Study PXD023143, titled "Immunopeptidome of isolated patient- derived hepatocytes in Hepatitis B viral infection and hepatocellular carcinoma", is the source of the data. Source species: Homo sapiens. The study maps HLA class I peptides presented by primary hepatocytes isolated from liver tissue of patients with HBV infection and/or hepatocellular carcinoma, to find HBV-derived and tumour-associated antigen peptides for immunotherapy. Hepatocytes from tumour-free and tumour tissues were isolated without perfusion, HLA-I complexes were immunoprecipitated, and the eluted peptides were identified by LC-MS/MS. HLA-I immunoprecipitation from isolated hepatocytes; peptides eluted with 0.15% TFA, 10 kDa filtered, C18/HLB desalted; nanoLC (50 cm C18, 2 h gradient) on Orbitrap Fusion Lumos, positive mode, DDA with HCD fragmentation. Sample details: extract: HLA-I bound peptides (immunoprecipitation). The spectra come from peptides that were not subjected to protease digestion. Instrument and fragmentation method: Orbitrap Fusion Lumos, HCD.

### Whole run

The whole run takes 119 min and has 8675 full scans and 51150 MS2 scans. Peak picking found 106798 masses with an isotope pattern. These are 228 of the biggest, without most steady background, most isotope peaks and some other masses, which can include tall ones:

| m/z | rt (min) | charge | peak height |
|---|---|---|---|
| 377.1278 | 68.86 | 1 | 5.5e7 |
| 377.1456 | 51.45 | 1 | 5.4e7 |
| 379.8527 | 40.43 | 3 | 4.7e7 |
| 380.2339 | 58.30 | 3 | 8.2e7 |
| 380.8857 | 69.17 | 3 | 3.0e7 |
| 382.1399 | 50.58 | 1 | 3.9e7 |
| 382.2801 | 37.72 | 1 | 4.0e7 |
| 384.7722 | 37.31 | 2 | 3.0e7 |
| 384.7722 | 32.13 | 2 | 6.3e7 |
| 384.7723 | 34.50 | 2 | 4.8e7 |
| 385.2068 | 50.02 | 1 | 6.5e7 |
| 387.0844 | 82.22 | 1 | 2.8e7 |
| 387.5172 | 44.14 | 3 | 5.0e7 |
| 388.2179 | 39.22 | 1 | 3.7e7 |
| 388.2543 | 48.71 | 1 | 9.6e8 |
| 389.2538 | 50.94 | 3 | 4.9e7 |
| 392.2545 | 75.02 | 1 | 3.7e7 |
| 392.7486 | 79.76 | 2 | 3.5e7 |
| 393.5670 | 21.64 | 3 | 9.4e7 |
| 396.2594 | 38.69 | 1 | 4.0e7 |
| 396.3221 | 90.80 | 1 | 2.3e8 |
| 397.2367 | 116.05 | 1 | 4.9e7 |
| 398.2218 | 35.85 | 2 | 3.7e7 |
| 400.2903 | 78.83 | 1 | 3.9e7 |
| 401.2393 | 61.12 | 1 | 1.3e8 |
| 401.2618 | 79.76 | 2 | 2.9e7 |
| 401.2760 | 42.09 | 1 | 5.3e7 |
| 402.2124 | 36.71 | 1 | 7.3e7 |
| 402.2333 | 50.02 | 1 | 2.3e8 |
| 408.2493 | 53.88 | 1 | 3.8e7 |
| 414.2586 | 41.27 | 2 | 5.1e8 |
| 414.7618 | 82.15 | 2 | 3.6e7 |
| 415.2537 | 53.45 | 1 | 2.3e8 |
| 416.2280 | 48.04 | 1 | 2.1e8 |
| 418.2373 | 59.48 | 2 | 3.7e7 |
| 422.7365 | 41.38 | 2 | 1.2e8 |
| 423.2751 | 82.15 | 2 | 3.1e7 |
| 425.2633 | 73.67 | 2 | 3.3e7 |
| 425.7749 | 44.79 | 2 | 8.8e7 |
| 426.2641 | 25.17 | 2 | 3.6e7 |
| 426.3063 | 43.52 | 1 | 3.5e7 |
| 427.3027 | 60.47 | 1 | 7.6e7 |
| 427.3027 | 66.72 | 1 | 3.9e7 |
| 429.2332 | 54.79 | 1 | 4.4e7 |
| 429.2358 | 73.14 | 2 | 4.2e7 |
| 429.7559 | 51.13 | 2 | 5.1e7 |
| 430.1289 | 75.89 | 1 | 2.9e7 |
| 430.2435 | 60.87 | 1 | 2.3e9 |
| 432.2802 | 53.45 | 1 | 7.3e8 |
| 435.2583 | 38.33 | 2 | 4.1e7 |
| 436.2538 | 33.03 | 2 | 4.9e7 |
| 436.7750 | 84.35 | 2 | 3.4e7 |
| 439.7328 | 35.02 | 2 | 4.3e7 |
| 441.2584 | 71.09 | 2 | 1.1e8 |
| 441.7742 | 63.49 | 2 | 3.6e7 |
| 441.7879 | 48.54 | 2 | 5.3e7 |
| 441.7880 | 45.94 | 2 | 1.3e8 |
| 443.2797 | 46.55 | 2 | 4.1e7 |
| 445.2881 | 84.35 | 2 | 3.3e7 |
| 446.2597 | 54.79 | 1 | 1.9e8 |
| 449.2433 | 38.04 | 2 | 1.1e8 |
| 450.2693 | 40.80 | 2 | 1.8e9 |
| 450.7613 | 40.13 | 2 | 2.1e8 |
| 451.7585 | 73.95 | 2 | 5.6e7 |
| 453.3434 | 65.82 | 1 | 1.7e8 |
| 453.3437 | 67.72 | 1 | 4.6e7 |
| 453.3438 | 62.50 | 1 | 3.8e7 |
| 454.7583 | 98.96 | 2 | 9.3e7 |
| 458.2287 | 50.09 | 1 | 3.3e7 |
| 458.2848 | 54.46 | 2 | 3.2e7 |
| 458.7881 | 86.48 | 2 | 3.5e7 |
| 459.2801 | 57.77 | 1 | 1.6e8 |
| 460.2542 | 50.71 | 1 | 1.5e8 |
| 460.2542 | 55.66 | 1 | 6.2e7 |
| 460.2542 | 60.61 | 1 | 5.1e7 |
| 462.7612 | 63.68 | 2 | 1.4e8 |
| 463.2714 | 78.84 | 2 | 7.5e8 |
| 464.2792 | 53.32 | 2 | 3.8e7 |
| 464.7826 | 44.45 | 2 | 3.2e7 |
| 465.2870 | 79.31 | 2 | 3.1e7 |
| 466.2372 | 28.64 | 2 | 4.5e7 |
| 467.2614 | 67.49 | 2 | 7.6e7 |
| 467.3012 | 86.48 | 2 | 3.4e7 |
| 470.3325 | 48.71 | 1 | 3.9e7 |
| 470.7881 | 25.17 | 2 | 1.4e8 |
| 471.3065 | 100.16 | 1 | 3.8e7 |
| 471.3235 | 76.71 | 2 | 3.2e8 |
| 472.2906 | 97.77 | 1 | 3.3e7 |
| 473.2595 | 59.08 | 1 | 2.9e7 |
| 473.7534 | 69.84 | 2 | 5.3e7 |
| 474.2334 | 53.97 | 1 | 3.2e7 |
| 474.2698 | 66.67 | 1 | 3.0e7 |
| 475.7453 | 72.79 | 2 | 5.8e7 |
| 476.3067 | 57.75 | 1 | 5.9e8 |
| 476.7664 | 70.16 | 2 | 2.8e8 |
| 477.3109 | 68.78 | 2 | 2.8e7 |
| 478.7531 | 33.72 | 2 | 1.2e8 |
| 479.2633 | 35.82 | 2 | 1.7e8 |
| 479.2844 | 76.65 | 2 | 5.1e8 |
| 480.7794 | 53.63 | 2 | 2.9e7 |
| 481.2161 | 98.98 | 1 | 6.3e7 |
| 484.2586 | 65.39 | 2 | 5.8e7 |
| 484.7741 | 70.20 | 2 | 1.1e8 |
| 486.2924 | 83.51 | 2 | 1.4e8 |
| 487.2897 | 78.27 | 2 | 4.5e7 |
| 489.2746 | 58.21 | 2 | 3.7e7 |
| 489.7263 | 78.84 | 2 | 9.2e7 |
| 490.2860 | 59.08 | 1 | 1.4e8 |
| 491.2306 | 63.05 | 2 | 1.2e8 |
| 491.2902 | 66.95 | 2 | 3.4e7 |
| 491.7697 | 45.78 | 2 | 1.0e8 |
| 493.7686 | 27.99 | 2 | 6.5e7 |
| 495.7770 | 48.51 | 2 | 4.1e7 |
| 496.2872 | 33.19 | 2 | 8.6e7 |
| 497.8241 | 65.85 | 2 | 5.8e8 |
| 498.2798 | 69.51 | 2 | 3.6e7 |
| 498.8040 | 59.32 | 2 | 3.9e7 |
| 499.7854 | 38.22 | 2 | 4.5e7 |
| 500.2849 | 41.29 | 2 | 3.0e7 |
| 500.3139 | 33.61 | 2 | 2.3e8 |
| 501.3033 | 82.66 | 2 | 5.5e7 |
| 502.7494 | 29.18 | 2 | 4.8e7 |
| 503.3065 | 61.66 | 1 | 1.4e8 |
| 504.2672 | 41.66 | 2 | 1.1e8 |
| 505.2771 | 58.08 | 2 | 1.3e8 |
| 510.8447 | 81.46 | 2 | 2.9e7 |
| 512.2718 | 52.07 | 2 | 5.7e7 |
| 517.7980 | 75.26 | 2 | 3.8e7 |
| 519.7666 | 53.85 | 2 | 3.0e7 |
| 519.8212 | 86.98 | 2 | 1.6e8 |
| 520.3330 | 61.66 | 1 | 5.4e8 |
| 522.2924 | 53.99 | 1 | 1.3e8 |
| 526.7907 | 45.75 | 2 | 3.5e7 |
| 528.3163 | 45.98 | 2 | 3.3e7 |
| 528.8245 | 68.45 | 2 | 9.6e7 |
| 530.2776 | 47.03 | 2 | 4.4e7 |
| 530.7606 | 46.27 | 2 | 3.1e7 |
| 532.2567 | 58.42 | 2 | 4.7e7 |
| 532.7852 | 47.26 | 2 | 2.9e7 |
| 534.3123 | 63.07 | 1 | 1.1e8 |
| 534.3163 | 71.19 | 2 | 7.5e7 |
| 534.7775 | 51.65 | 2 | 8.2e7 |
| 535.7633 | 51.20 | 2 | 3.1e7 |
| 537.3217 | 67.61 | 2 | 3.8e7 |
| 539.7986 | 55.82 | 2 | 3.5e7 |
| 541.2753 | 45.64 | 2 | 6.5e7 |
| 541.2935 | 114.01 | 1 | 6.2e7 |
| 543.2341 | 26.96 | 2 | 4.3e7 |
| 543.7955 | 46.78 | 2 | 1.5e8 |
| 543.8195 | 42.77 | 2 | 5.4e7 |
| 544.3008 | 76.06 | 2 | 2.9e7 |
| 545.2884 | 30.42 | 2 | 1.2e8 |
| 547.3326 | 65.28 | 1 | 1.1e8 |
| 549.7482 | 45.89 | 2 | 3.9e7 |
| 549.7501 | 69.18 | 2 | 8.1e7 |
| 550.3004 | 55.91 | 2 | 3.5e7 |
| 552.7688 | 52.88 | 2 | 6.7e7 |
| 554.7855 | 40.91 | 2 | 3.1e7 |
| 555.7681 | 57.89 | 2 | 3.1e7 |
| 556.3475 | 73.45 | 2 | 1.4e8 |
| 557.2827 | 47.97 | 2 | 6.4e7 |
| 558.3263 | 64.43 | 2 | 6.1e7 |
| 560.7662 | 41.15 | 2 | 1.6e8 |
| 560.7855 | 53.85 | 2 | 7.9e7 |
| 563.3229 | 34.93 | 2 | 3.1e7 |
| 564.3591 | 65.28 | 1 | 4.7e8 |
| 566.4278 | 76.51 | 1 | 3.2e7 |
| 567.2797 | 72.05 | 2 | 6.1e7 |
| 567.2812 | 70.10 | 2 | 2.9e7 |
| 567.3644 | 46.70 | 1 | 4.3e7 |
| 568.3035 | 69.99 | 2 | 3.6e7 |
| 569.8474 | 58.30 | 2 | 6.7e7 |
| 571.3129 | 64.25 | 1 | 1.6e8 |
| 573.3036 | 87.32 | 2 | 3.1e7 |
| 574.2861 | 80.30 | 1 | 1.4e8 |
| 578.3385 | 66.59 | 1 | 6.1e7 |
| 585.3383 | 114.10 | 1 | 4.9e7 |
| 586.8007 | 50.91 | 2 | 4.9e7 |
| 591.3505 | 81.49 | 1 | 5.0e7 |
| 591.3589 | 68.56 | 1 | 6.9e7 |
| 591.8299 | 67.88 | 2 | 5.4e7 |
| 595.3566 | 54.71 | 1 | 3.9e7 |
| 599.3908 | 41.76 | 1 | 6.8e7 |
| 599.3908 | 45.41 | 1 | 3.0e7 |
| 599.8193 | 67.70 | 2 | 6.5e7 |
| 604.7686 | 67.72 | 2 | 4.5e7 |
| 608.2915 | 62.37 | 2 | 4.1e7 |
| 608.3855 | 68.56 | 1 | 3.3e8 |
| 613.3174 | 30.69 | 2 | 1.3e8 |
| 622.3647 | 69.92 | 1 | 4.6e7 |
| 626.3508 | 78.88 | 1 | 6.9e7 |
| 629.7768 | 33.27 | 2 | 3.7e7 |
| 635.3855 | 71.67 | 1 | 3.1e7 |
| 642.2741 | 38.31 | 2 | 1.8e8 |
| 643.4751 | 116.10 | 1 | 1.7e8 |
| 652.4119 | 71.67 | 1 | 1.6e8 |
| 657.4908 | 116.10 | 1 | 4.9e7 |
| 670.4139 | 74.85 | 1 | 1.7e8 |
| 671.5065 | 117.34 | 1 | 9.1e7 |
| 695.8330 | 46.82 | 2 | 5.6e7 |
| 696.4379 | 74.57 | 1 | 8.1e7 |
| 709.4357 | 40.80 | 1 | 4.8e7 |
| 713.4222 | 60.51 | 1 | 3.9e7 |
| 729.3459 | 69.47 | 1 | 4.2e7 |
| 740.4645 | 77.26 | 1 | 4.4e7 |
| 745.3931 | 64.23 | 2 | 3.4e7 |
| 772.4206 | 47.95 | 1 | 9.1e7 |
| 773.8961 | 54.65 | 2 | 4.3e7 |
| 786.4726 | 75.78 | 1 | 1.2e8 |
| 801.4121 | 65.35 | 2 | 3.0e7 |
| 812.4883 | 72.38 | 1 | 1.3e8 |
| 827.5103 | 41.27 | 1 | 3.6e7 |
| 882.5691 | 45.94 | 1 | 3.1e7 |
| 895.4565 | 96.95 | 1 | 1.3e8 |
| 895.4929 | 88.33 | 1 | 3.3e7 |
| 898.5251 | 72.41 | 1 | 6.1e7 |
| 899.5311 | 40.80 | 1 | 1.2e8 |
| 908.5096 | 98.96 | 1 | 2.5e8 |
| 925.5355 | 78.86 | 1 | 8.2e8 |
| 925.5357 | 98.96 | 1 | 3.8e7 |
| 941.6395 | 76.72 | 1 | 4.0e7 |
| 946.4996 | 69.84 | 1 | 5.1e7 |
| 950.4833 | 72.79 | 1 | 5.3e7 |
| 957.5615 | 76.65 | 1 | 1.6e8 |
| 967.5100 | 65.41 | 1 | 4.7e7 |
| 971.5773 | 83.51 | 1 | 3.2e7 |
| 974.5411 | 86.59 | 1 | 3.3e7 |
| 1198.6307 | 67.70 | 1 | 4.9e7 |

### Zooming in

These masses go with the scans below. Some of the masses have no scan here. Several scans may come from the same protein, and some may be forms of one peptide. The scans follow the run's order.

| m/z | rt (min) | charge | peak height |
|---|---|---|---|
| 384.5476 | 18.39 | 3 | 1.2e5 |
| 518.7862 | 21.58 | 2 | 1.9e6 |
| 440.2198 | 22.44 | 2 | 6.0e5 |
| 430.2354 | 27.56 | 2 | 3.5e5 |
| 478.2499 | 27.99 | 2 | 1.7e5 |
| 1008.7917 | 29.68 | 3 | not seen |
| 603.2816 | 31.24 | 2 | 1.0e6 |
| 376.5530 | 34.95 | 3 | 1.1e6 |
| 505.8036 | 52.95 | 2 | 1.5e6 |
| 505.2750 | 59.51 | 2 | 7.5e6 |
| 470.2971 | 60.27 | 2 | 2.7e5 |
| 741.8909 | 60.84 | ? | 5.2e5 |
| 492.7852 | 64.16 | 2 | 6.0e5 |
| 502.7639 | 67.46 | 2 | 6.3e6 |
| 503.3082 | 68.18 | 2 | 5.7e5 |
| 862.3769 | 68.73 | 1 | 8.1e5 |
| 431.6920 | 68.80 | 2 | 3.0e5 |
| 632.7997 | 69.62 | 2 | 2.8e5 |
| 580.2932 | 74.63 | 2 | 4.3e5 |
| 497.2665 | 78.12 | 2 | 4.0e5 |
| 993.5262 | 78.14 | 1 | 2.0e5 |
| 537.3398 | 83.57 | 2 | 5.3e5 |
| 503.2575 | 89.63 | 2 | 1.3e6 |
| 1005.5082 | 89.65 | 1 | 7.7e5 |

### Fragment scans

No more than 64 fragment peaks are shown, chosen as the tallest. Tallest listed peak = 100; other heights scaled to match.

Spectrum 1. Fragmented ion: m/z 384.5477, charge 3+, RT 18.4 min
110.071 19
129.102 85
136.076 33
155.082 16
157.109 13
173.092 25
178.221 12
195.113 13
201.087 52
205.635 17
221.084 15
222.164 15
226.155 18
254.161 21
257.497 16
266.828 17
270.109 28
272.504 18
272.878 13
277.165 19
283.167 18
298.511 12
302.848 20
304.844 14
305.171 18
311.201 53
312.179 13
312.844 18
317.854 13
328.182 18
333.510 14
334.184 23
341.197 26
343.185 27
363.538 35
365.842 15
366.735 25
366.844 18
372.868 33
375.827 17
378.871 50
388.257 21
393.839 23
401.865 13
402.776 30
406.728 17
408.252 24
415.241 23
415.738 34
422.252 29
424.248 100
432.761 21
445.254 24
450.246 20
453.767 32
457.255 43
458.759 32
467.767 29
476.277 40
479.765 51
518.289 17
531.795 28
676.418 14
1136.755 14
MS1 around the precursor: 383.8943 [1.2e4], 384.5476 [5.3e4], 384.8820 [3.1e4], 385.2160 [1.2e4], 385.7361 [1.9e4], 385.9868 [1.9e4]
Candidate peptides: {"RPRPPKDSQA": "99%"}
Peak assignments:
- 201.09: y2-NH3
- 205.64: b3²⁺
- 254.16: b2
- 366.74: b6²⁺
- 378.87: precursor-NH3³⁺
- 415.24: b7-H2O²⁺
- 415.74: b7-NH3²⁺
- 424.25: b7²⁺
- 458.76: b8-H2O²⁺
- 467.77: b8²⁺
- 531.80: b9²⁺

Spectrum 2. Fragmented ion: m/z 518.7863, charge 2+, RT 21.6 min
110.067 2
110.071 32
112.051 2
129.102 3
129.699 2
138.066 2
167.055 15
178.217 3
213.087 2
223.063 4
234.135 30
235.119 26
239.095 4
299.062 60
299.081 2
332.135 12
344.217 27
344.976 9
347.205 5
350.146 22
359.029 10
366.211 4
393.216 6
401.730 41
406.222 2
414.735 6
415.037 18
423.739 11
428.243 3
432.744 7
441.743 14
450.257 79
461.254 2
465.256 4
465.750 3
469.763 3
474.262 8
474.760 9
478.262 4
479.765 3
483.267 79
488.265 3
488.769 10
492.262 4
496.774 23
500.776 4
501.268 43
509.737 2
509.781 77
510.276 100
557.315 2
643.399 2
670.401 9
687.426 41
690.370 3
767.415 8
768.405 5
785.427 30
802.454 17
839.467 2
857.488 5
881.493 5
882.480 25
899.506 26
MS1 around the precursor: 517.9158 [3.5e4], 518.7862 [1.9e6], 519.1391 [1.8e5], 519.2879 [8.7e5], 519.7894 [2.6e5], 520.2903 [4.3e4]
Candidate peptides: {"HPDLARRTA": "99%"}
Peak assignments:
- 110.07: Imm-H
- 213.09: internal PD
- 235.12: b2
- 332.14: b3-H2O
- 344.22: y6²⁺
- 347.21: y3
- 350.15: b3
- 393.22: y7-NH3²⁺
- 401.73: y7²⁺
- 414.74: b7-H2O²⁺
- 423.74: b7²⁺
- 441.74: y8-NH3²⁺
- 450.26: y8²⁺
- 465.26: b8-H2O²⁺
- 465.75: b8-NH3²⁺
- 474.26: b8²⁺
- 474.76: b8²⁺ isotope
- 509.78: precursor-H2O²⁺
- 510.28: precursor-NH3²⁺
- 557.32: y5-NH3
- 670.40: y6-NH3
- 687.43: y6
- 690.37: b6
- 785.43: y7-NH3
- 802.45: y7
- 881.49: y8-H2O
- 882.48: y8-NH3
- 899.51: y8

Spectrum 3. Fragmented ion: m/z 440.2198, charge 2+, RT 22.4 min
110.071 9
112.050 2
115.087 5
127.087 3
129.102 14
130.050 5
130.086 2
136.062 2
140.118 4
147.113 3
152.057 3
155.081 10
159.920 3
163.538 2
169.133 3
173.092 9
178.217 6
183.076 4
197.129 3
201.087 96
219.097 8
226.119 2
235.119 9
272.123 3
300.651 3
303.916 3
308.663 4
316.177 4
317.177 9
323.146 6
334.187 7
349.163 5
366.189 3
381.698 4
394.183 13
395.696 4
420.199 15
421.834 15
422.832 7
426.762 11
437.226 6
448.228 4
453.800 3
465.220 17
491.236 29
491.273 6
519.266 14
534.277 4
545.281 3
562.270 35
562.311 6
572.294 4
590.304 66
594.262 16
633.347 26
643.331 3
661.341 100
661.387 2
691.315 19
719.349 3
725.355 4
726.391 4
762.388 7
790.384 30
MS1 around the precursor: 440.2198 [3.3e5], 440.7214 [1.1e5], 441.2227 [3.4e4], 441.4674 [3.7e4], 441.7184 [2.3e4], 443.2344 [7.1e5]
Candidate peptides: {"VPHGGAAAEA": "99%"}
Peak assignments:
- 110.07: Imm-H
- 169.13: a2
- 197.13: b2
- 201.09: y2-H2O
- 219.10: y2
- 235.12: internal PH
- 272.12: y3-H2O
- 316.18: b3-H2O
- 323.15: internal HGGA
- 334.19: b3
- 349.16: internal PHGG
- 395.70: b9²⁺
- 420.20: internal PHGGA
- 448.23: b5
- 491.24: internal PHGGAA
- 491.27: a6
- 519.27: b6
- 562.31: a7
- 572.29: b7-H2O
- 590.30: b7
- 633.35: a8
- 643.33: b8-H2O
- 661.34: b8
- 762.39: a9
- 790.38: b9

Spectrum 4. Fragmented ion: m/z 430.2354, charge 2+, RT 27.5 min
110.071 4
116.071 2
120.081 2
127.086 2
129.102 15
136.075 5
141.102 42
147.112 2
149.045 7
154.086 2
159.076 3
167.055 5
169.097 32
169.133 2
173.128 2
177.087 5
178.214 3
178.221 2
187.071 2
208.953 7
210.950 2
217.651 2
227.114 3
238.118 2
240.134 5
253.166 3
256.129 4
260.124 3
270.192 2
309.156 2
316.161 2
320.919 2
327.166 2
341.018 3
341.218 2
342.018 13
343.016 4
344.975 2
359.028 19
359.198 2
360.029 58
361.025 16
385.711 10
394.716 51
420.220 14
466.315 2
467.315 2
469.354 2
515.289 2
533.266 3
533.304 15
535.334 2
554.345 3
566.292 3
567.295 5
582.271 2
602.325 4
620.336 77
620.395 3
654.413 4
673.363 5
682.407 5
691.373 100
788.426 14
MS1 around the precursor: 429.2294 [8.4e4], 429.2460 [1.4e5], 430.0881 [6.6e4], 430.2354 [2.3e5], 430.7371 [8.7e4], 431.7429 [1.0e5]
Candidate peptides: {"APASLSRSA": "99%"}
Peak assignments:
- 141.10: a2
- 159.08: y2-H2O
- 169.10: b2
- 177.09: y2
- 238.12: internal PAS-H2O
- 240.13: b3
- 256.13: internal PAS
- 309.16: b4-H2O
- 316.16: y3-NH3
- 327.17: b4
- 385.71: b8²⁺
- 394.72: y8²⁺
- 420.22: y4
- 515.29: y5-H2O
- 533.30: y5
- 602.33: y6-H2O
- 620.34: y6
- 673.36: y7-H2O
- 691.37: y7
- 788.43: y8

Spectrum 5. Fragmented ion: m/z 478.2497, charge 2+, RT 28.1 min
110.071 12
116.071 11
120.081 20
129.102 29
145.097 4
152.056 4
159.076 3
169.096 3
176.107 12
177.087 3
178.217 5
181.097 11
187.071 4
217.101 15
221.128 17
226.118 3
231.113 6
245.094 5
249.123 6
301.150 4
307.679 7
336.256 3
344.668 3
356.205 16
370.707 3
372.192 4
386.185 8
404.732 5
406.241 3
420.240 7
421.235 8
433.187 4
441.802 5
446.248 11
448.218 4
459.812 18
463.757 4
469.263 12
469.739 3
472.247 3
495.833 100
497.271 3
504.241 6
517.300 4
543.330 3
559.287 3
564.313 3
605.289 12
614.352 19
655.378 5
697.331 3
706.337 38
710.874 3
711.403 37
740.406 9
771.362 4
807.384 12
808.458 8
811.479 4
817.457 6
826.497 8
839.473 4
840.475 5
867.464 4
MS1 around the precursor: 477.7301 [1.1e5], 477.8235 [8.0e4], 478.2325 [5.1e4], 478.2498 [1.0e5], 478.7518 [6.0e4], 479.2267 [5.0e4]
Candidate peptides: {"M(+15.99)PPPPSSKV": "99%"}
Peak assignments:
- 181.10: b2-CH4SO
- 217.10: a2
- 245.09: b2
- 307.68: y6²⁺
- 356.21: y7²⁺
- 404.73: y8²⁺
- 420.24: y4
- 446.25: precursor-CH4SO²⁺
- 469.74: precursor-NH3²⁺
- 497.27: internal PPSSK
- 517.30: y5
- 559.29: b6-CH4SO
- 614.35: y6
- 711.40: y7
- 808.46: y8

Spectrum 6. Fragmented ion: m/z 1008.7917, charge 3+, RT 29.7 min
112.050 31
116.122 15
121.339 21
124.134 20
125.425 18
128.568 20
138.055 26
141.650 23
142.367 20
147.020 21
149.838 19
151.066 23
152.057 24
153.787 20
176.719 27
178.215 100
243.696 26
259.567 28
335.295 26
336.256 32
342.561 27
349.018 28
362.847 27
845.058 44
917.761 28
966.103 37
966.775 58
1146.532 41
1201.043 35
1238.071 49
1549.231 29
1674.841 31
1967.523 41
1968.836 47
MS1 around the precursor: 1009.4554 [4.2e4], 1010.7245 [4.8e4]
Candidate peptides: no peptide assigned

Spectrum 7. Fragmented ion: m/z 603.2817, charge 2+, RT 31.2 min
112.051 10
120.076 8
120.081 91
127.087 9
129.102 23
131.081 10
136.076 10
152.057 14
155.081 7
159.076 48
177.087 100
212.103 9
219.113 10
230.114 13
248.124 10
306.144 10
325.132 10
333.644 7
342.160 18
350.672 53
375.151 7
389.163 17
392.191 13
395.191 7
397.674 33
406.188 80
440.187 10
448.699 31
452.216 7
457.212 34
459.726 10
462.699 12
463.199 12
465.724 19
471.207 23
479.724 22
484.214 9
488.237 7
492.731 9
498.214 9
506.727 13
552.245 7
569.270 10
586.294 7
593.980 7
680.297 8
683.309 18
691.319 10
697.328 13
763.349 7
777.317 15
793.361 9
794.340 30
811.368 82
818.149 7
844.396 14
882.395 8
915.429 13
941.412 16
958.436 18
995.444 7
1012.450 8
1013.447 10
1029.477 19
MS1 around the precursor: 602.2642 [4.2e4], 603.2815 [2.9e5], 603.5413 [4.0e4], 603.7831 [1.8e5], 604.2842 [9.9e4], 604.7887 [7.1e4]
Candidate peptides: {"NPKDNNQFASA": "99%"}
Peak assignments:
- 120.08: Imm-F
- 159.08: y2-H2O
- 177.09: y2
- 212.10: b2
- 219.11: internal FA
- 230.11: y3-H2O
- 248.12: y3
- 306.14: internal FAS
- 333.64: b6-NH3²⁺
- 342.16: b6²⁺
- 395.19: y4
- 397.67: b7-NH3²⁺
- 406.19: b7²⁺
- 471.21: b8-NH3²⁺
- 479.72: b8²⁺
- 506.73: b9-NH3²⁺
- 552.25: b5-NH3
- 569.27: b5
- 683.31: b6
- 697.33: internal PKDNNQ
- 793.36: b7-H2O
- 794.34: b7-NH3
- 811.37: b7
- 941.41: b8-NH3
- 958.44: b8
- 1012.45: b9-NH3
- 1013.45: b9-NH3 isotope
- 1029.48: b9

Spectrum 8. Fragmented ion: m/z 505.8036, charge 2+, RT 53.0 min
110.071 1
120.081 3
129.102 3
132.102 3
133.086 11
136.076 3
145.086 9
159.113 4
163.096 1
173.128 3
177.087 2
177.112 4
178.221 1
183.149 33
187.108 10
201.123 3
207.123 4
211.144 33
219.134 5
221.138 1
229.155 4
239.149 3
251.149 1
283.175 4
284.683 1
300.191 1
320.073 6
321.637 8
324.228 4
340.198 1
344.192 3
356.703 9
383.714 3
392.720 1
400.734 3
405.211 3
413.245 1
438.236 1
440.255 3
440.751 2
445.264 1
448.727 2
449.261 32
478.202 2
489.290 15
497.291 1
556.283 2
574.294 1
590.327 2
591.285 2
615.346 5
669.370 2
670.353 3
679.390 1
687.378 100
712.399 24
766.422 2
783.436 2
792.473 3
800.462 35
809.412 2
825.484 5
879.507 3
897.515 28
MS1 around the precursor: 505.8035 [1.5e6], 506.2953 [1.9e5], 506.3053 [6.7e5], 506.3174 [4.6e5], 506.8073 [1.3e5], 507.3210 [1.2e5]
Candidate peptides: {"LPLPRSQSI": "99%"}
Peak assignments:
- 132.10: y1
- 183.15: a2
- 201.12: y2-H2O
- 211.14: b2
- 219.13: y2
- 324.23: b3
- 344.19: y6²⁺
- 400.73: y7²⁺
- 440.26: b8²⁺
- 440.75: y8-NH3²⁺
- 449.26: y8²⁺
- 497.29: precursor-NH3²⁺
- 556.28: internal PRSQS
- 590.33: y5
- 669.37: y6-H2O
- 670.35: y6-NH3
- 679.39: internal PLPRSQ
- 687.38: y6
- 783.44: y7-NH3
- 792.47: b7
- 800.46: y7
- 879.51: b8
- 897.52: y8

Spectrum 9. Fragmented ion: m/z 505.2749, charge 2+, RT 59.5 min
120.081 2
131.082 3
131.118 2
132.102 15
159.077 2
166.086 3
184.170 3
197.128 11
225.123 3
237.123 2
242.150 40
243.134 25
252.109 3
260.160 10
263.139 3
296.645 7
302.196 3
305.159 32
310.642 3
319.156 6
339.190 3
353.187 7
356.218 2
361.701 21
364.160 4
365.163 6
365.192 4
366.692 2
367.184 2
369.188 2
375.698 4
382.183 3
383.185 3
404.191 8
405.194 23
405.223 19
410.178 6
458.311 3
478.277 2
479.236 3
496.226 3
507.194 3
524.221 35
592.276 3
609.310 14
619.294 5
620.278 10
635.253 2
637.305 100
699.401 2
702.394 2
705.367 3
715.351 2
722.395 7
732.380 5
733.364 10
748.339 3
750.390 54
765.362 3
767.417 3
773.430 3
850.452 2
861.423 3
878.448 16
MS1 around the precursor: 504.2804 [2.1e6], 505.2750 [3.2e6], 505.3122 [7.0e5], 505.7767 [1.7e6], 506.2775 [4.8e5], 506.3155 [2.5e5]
Candidate peptides: {"SANHNILQI": "99%"}
Peak assignments:
- 131.08: a2
- 132.10: y1
- 159.08: b2
- 242.15: y2-H2O
- 243.13: y2-NH3
- 252.11: internal NH
- 260.16: y2
- 310.64: b6-NH3²⁺
- 319.16: b6²⁺
- 356.22: y3-NH3
- 365.19: internal HNI
- 366.69: b7-H2O²⁺
- 367.18: b7-NH3²⁺
- 375.70: b7²⁺
- 382.18: a4
- 410.18: b4
- 478.28: internal HNIL
- 479.24: internal NHNI
- 496.23: a5
- 507.19: b5-NH3
- 524.22: b5
- 609.31: a6
- 619.29: b6-H2O
- 620.28: b6-NH3
- 637.31: b6
- 722.40: a7
- 732.38: b7-H2O
- 733.36: b7-NH3
- 750.39: b7
- 850.45: a8
- 861.42: b8-NH3
- 878.45: b8

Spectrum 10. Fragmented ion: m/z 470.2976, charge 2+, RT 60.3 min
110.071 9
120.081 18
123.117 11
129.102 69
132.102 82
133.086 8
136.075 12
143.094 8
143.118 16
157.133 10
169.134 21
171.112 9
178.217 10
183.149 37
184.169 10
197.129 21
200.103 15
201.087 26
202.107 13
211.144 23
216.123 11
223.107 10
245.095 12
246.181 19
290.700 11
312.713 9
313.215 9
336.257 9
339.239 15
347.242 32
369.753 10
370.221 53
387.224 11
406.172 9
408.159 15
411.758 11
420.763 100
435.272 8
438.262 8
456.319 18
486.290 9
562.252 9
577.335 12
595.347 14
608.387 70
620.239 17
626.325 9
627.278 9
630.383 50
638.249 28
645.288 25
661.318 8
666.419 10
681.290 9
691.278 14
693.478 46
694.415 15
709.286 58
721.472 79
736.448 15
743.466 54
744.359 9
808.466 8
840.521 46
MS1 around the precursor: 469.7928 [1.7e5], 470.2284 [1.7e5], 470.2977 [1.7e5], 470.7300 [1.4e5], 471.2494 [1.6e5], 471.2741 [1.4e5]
Candidate peptides: {"VPLSSPLKV": "99%"}
Peak assignments:
- 169.13: a2
- 197.13: b2
- 246.18: y2
- 339.24: internal PLK
- 411.76: b8²⁺
- 420.76: y8²⁺
- 456.32: y4
- 595.35: internal PLSSPL
- 630.38: y6
- 666.42: a7
- 694.42: b7
- 743.47: y7
- 840.52: y8

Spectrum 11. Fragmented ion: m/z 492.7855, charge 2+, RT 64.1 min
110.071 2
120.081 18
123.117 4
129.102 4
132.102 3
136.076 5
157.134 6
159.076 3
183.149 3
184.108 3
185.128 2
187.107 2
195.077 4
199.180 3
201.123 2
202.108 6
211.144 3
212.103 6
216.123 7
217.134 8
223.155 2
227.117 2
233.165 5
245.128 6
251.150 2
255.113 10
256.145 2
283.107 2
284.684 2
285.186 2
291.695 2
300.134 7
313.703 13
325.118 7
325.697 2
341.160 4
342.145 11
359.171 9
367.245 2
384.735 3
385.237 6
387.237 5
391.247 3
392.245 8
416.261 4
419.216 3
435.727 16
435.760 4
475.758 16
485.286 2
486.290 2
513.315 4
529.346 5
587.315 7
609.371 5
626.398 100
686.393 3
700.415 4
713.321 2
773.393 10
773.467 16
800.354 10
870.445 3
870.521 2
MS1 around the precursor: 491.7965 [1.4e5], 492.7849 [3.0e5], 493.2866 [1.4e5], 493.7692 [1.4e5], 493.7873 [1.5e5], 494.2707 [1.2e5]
Candidate peptides: {"NPFPLRQI": "99%"}
Peak assignments:
- 120.08: Imm-F
- 132.10: y1
- 183.15: internal PL-CO
- 184.11: a2
- 195.08: b2-NH3
- 211.14: internal PL
- 212.10: b2
- 217.13: internal PF-CO
- 245.13: internal PF
- 313.70: y5²⁺
- 341.16: b3-H2O
- 342.15: b3-NH3
- 359.17: b3
- 367.25: internal PLR
- 387.24: y6²⁺
- 416.26: y3
- 435.76: y7²⁺
- 529.35: y4
- 609.37: y5-NH3
- 626.40: y5
- 773.47: y6
- 870.52: y7

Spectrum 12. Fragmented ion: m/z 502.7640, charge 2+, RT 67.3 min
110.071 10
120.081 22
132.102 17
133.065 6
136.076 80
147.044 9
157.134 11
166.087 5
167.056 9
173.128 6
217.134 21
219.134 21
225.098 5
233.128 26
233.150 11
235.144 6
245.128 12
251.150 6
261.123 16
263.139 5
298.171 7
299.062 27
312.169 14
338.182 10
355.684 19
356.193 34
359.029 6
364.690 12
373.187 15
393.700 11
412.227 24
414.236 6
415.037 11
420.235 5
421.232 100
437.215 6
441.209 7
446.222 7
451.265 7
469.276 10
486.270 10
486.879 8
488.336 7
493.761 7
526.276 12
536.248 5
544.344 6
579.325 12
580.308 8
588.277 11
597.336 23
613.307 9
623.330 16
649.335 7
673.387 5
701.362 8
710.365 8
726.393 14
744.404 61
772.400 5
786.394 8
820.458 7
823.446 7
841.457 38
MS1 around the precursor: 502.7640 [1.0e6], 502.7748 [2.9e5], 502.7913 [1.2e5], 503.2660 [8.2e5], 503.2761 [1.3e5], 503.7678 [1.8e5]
Candidate peptides: {"YPFQIHSI": "99%"}
Peak assignments:
- 110.07: Imm-H
- 120.08: Imm-F
- 132.10: y1
- 136.08: Imm-Y
- 217.13: internal PF-CO
- 219.13: y2
- 225.10: internal HS
- 233.13: a2
- 235.14: y4²⁺
- 245.13: internal PF
- 251.15: internal IH
- 261.12: b2
- 338.18: y3-H2O
- 356.19: y3
- 373.19: internal PFQ
- 393.70: b6²⁺
- 412.23: y7-H2O²⁺
- 421.23: y7²⁺
- 437.22: b7²⁺
- 451.27: y4-H2O
- 469.28: y4
- 486.27: internal PFQI
- 493.76: precursor-H2O²⁺
- 526.28: internal FQIH
- 536.25: b4
- 579.33: y5-H2O
- 580.31: y5-NH3
- 597.34: y5
- 623.33: internal PFQIH
- 649.34: b5
- 710.37: internal PFQIHS
- 726.39: y6-H2O
- 744.40: y6
- 786.39: b6
- 823.45: y7-H2O
- 841.46: y7

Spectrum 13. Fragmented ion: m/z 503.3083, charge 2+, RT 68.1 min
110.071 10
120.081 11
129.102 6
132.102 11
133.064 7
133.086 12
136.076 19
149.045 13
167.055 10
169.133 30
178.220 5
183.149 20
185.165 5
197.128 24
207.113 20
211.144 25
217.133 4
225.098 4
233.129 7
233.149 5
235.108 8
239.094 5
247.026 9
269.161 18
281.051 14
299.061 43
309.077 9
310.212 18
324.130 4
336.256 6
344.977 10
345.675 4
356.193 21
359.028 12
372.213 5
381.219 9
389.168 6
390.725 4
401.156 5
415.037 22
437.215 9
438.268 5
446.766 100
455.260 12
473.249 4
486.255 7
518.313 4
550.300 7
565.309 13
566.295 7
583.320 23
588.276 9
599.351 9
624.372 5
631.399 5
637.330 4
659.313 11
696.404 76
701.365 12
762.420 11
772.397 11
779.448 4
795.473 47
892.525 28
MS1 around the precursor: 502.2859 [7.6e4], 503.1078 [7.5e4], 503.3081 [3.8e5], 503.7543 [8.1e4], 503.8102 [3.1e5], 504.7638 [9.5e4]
Candidate peptides: {"LPVLQVSHI": "99%"}
Peak assignments:
- 110.07: Imm-H
- 132.10: y1
- 169.13: internal PV-CO
- 183.15: a2
- 197.13: internal PV
- 211.14: b2
- 225.10: internal SH
- 269.16: y2
- 310.21: b3
- 356.19: y3
- 438.27: internal PVLQ
- 446.77: y8²⁺
- 455.26: y4
- 565.31: y5-H2O
- 566.30: y5-NH3
- 583.32: y5
- 624.37: internal PVLQVS
- 696.40: y6
- 795.47: y7
- 892.53: y8

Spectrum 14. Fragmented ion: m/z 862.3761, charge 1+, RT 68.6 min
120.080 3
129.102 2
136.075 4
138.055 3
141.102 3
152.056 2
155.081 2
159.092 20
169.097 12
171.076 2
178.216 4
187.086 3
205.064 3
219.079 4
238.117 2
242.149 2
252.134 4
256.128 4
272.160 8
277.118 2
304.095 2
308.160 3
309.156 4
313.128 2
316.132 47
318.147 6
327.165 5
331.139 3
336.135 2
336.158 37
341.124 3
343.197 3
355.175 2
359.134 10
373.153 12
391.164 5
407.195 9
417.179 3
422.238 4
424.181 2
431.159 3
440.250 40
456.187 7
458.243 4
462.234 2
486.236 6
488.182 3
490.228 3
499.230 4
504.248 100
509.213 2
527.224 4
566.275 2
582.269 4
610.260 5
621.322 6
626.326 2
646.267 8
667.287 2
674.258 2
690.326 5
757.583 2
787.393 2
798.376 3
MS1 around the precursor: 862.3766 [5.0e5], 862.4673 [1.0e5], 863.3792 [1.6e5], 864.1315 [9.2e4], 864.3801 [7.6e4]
Candidate peptides: {"DGWPAM(+15.99)GI": "99%"}
Peak assignments:
- 141.10: internal PA-CO
- 159.09: Imm-W
- 169.10: internal PA
- 205.06: internal M(+15.99)G
- 219.08: internal AM(+15.99)
- 272.16: y3-CH4SO
- 316.13: internal PAM(+15.99)
- 318.15: y3-H2O
- 331.14: a3
- 336.16: y3
- 343.20: y4-CH4SO
- 355.18: internal WPA
- 359.13: b3
- 373.15: internal PAM(+15.99)G
- 407.20: y4
- 440.25: y5-CH4SO
- 456.19: b4
- 499.23: a5
- 504.25: y5
- 509.21: b5-H2O
- 527.22: b5
- 610.26: b6-CH4SO
- 626.33: y6-CH4SO
- 646.27: a6
- 667.29: b7-CH4SO
- 674.26: b6
- 690.33: y6
- 798.38: precursor-CH4SO

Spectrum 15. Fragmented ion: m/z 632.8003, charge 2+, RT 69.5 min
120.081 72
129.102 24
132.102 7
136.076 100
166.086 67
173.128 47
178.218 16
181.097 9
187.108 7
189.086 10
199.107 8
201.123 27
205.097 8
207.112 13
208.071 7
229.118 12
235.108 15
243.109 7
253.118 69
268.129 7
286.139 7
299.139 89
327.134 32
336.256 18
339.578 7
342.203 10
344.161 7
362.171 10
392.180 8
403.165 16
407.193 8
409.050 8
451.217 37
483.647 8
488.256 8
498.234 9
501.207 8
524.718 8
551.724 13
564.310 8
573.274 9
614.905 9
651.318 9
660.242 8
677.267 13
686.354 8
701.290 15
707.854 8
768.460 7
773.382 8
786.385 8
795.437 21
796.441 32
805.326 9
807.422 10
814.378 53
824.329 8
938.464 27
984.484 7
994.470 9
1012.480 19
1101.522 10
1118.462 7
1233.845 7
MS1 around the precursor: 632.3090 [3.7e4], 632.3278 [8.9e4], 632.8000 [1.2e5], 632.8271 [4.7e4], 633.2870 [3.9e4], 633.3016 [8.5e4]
Candidate peptides: {"YYMKDLPTSF": "99%"}
Peak assignments:
- 120.08: Imm-F
- 136.08: Imm-Y
- 166.09: y1
- 181.10: internal PT-H2O
- 189.09: internal TS
- 199.11: internal PT
- 201.12: internal DL-CO
- 229.12: internal DL
- 235.11: y2-H2O
- 253.12: y2
- 268.13: internal PTS-H2O
- 286.14: internal PTS
- 299.14: a2
- 327.13: b2
- 451.22: y4
- 488.26: internal MKDL
- 498.23: b8-NH3²⁺
- 701.29: b5
- 786.39: a6
- 807.42: y7
- 814.38: b6
- 938.46: y8
- 984.48: a8
- 994.47: b8-H2O
- 1012.48: b8
- 1101.52: y9

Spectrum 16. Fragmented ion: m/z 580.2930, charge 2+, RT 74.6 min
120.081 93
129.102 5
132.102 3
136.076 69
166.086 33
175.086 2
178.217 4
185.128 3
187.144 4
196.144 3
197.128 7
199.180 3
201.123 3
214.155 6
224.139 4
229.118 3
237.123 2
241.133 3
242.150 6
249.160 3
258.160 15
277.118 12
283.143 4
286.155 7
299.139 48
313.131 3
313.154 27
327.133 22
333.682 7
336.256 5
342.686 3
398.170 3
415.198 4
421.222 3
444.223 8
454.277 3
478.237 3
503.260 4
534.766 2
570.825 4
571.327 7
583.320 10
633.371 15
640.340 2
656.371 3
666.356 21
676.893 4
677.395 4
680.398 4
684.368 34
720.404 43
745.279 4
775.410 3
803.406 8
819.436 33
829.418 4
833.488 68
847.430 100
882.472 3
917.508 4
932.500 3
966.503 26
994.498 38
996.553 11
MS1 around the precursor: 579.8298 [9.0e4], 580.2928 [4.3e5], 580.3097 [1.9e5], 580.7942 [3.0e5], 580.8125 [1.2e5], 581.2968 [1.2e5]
Candidate peptides: {"RLPSETYFF": "99%"}
Peak assignments:
- 120.08: Imm-F
- 136.08: Imm-Y
- 166.09: y1
- 313.15: y2
- 333.68: b6-H2O²⁺
- 342.69: b6²⁺
- 454.28: b4
- 583.32: b5
- 656.37: a6
- 666.36: b6-H2O
- 684.37: b6
- 819.44: a7
- 829.42: b7-H2O
- 847.43: b7
- 966.50: a8
- 994.50: b8
Likely also present: YYISPRLTF/2 at m/z 580.31, with b2 327.13, y5 633.37, y6 720.40, y7 833.49, y8 996.55

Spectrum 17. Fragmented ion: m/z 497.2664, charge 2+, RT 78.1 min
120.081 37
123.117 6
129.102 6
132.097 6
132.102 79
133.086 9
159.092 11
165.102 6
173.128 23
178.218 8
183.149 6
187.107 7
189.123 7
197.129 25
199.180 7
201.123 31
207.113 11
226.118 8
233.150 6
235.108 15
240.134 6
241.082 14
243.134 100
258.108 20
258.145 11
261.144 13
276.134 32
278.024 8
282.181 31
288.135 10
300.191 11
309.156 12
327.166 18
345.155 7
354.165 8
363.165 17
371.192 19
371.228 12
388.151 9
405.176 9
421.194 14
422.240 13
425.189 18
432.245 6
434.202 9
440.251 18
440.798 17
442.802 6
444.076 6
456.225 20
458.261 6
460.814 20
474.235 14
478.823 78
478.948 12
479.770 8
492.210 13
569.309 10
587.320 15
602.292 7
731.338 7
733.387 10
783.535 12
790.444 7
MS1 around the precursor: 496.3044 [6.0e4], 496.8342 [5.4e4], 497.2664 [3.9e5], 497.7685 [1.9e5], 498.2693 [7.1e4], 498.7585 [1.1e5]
Candidate peptides: {"ISVASFQEL": "99%"}
Peak assignments:
- 120.08: Imm-F
- 132.10: y1
- 173.13: a2
- 201.12: b2
- 240.13: internal SVA-H2O
- 243.13: y2-H2O
- 258.15: internal SVA
- 261.14: y2
- 282.18: b3-H2O
- 300.19: b3
- 345.16: internal SFQ-H2O
- 363.17: internal SFQ
- 371.19: y3-H2O
- 371.23: b4
- 405.18: internal FQE
- 434.20: internal ASFQ
- 440.25: b5-H2O
- 458.26: b5
- 492.21: internal SFQE
- 587.32: b6-H2O
- 733.39: b7

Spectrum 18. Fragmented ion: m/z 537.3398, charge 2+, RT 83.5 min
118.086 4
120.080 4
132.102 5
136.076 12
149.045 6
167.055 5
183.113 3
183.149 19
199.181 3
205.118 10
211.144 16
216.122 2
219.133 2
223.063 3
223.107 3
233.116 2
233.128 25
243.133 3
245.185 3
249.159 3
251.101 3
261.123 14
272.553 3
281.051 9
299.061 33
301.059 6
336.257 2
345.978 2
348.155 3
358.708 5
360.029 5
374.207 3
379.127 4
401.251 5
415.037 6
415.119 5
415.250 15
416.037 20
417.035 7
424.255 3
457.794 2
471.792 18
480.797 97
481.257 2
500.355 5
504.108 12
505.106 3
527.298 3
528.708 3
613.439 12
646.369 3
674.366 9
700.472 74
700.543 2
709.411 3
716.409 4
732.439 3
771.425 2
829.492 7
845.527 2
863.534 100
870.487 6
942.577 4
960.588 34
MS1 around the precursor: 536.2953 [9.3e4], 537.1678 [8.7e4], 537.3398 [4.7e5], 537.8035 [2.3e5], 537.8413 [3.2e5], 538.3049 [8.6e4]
Candidate peptides: {"LPYSIRVLL": "99%"}
Peak assignments:
- 132.10: y1
- 136.08: Imm-Y
- 183.15: a2
- 211.14: b2
- 223.11: internal YS-CO
- 233.13: internal PY-CO
- 245.19: y2
- 251.10: internal YS
- 261.12: internal PY
- 348.16: internal PYS
- 374.21: b3
- 415.25: b7²⁺
- 471.79: b8²⁺
- 480.80: y8²⁺
- 500.36: y4
- 613.44: y5
- 700.47: y6
- 716.41: internal PYSIRV
- 829.49: b7
- 845.53: y7-H2O
- 863.53: y7
- 942.58: b8
- 960.59: y8

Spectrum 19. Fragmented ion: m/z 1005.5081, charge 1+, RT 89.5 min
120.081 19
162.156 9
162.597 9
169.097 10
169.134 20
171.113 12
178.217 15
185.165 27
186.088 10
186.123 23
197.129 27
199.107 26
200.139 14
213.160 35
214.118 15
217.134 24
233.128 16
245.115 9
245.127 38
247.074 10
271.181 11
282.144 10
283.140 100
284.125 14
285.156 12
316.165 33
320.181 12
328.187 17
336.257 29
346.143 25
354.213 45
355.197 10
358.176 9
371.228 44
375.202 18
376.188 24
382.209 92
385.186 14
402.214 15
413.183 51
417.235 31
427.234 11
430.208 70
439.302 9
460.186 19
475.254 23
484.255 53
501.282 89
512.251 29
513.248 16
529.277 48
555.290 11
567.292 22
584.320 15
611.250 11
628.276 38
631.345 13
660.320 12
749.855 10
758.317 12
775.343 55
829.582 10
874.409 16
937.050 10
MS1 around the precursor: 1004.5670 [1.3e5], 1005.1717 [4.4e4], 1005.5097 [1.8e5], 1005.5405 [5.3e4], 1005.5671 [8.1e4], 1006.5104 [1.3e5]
Candidate peptides: {"FPANVMDVI": "99%"}
Peak assignments:
- 120.08: Imm-F
- 213.16: y2-H2O
- 217.13: a2
- 245.13: b2
- 283.14: internal PAN
- 285.16: internal ANV
- 316.17: b3
- 328.19: y3-H2O
- 346.14: internal VMD
- 382.21: internal PANV
- 402.21: a4
- 413.18: b4-NH3
- 430.21: b4
- 460.19: internal NVMD
- 501.28: a5
- 512.25: b5-NH3
- 513.25: internal PANVM
- 529.28: b5
- 628.28: internal PANVMD
- 660.32: b6
- 758.32: b7-NH3
- 775.34: b7
- 874.41: b8

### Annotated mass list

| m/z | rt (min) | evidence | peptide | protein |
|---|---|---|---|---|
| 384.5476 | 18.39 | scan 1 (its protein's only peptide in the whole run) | RPRPPKDSQA | PPARGC1B (rests on one peptide) |
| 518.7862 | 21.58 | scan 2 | HPDLARRTA | DDX5 |
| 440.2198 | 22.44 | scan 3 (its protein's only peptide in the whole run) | VPHGGAAAEA | ZXDC (rests on one peptide) |
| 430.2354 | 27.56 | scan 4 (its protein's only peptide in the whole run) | APASLSRSA | NUP214 (rests on one peptide) |
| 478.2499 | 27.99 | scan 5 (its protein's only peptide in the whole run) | M(+15.99)PPPPSSKV | CNTRL (rests on one peptide) |
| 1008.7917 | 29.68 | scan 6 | unlabelled | - |
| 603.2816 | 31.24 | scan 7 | NPKDNNQFASA | COPB2 |
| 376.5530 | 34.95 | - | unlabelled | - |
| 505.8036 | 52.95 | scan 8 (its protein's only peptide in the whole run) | LPLPRSQSI | FNIP2 (rests on one peptide) |
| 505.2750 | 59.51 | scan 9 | SANHNILQI | DDX5 (or a close relative) |
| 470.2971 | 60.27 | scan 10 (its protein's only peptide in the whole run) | VPLSSPLKV | GM2A (rests on one peptide) |
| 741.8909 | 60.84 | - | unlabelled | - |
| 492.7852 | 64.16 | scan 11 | NPFPLRQI | TBC1D2B |
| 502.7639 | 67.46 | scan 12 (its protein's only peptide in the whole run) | YPFQIHSI | CDS1 (or a close relative) (rests on one peptide) |
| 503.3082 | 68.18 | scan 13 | LPVLQVSHI | FAM114A1 |
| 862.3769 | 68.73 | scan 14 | DGWPAM(+15.99)GI | DDX5 |
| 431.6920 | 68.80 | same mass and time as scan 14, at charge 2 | DGWPAM(+15.99)GI | DDX5 |
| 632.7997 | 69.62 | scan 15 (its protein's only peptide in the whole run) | YYMKDLPTSF | PI4KA (rests on one peptide) |
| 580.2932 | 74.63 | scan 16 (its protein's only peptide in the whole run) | RLPSETYFF | ZBED6 (rests on one peptide) |
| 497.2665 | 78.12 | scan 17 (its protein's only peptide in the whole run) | ISVASFQEL | MLX (rests on one peptide) |
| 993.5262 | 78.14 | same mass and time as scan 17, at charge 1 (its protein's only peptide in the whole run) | ISVASFQEL | MLX (rests on one peptide) |
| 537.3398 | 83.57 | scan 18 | LPYSIRVLL | IREB2 |
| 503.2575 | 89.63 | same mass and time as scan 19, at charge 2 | FPANVMDVI | DDX5 |
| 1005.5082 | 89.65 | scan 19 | FPANVMDVI | DDX5 |

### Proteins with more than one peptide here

- Scans 2, 9, 14 and 19: 4 peptides of Probable ATP-dependent RNA helicase DDX5 (DDX5, P17844). These scans cover residues 62-70, 101-109, 308-316 and 364-371 of its 614 residues. 1 of the peptides could also come from a close relative.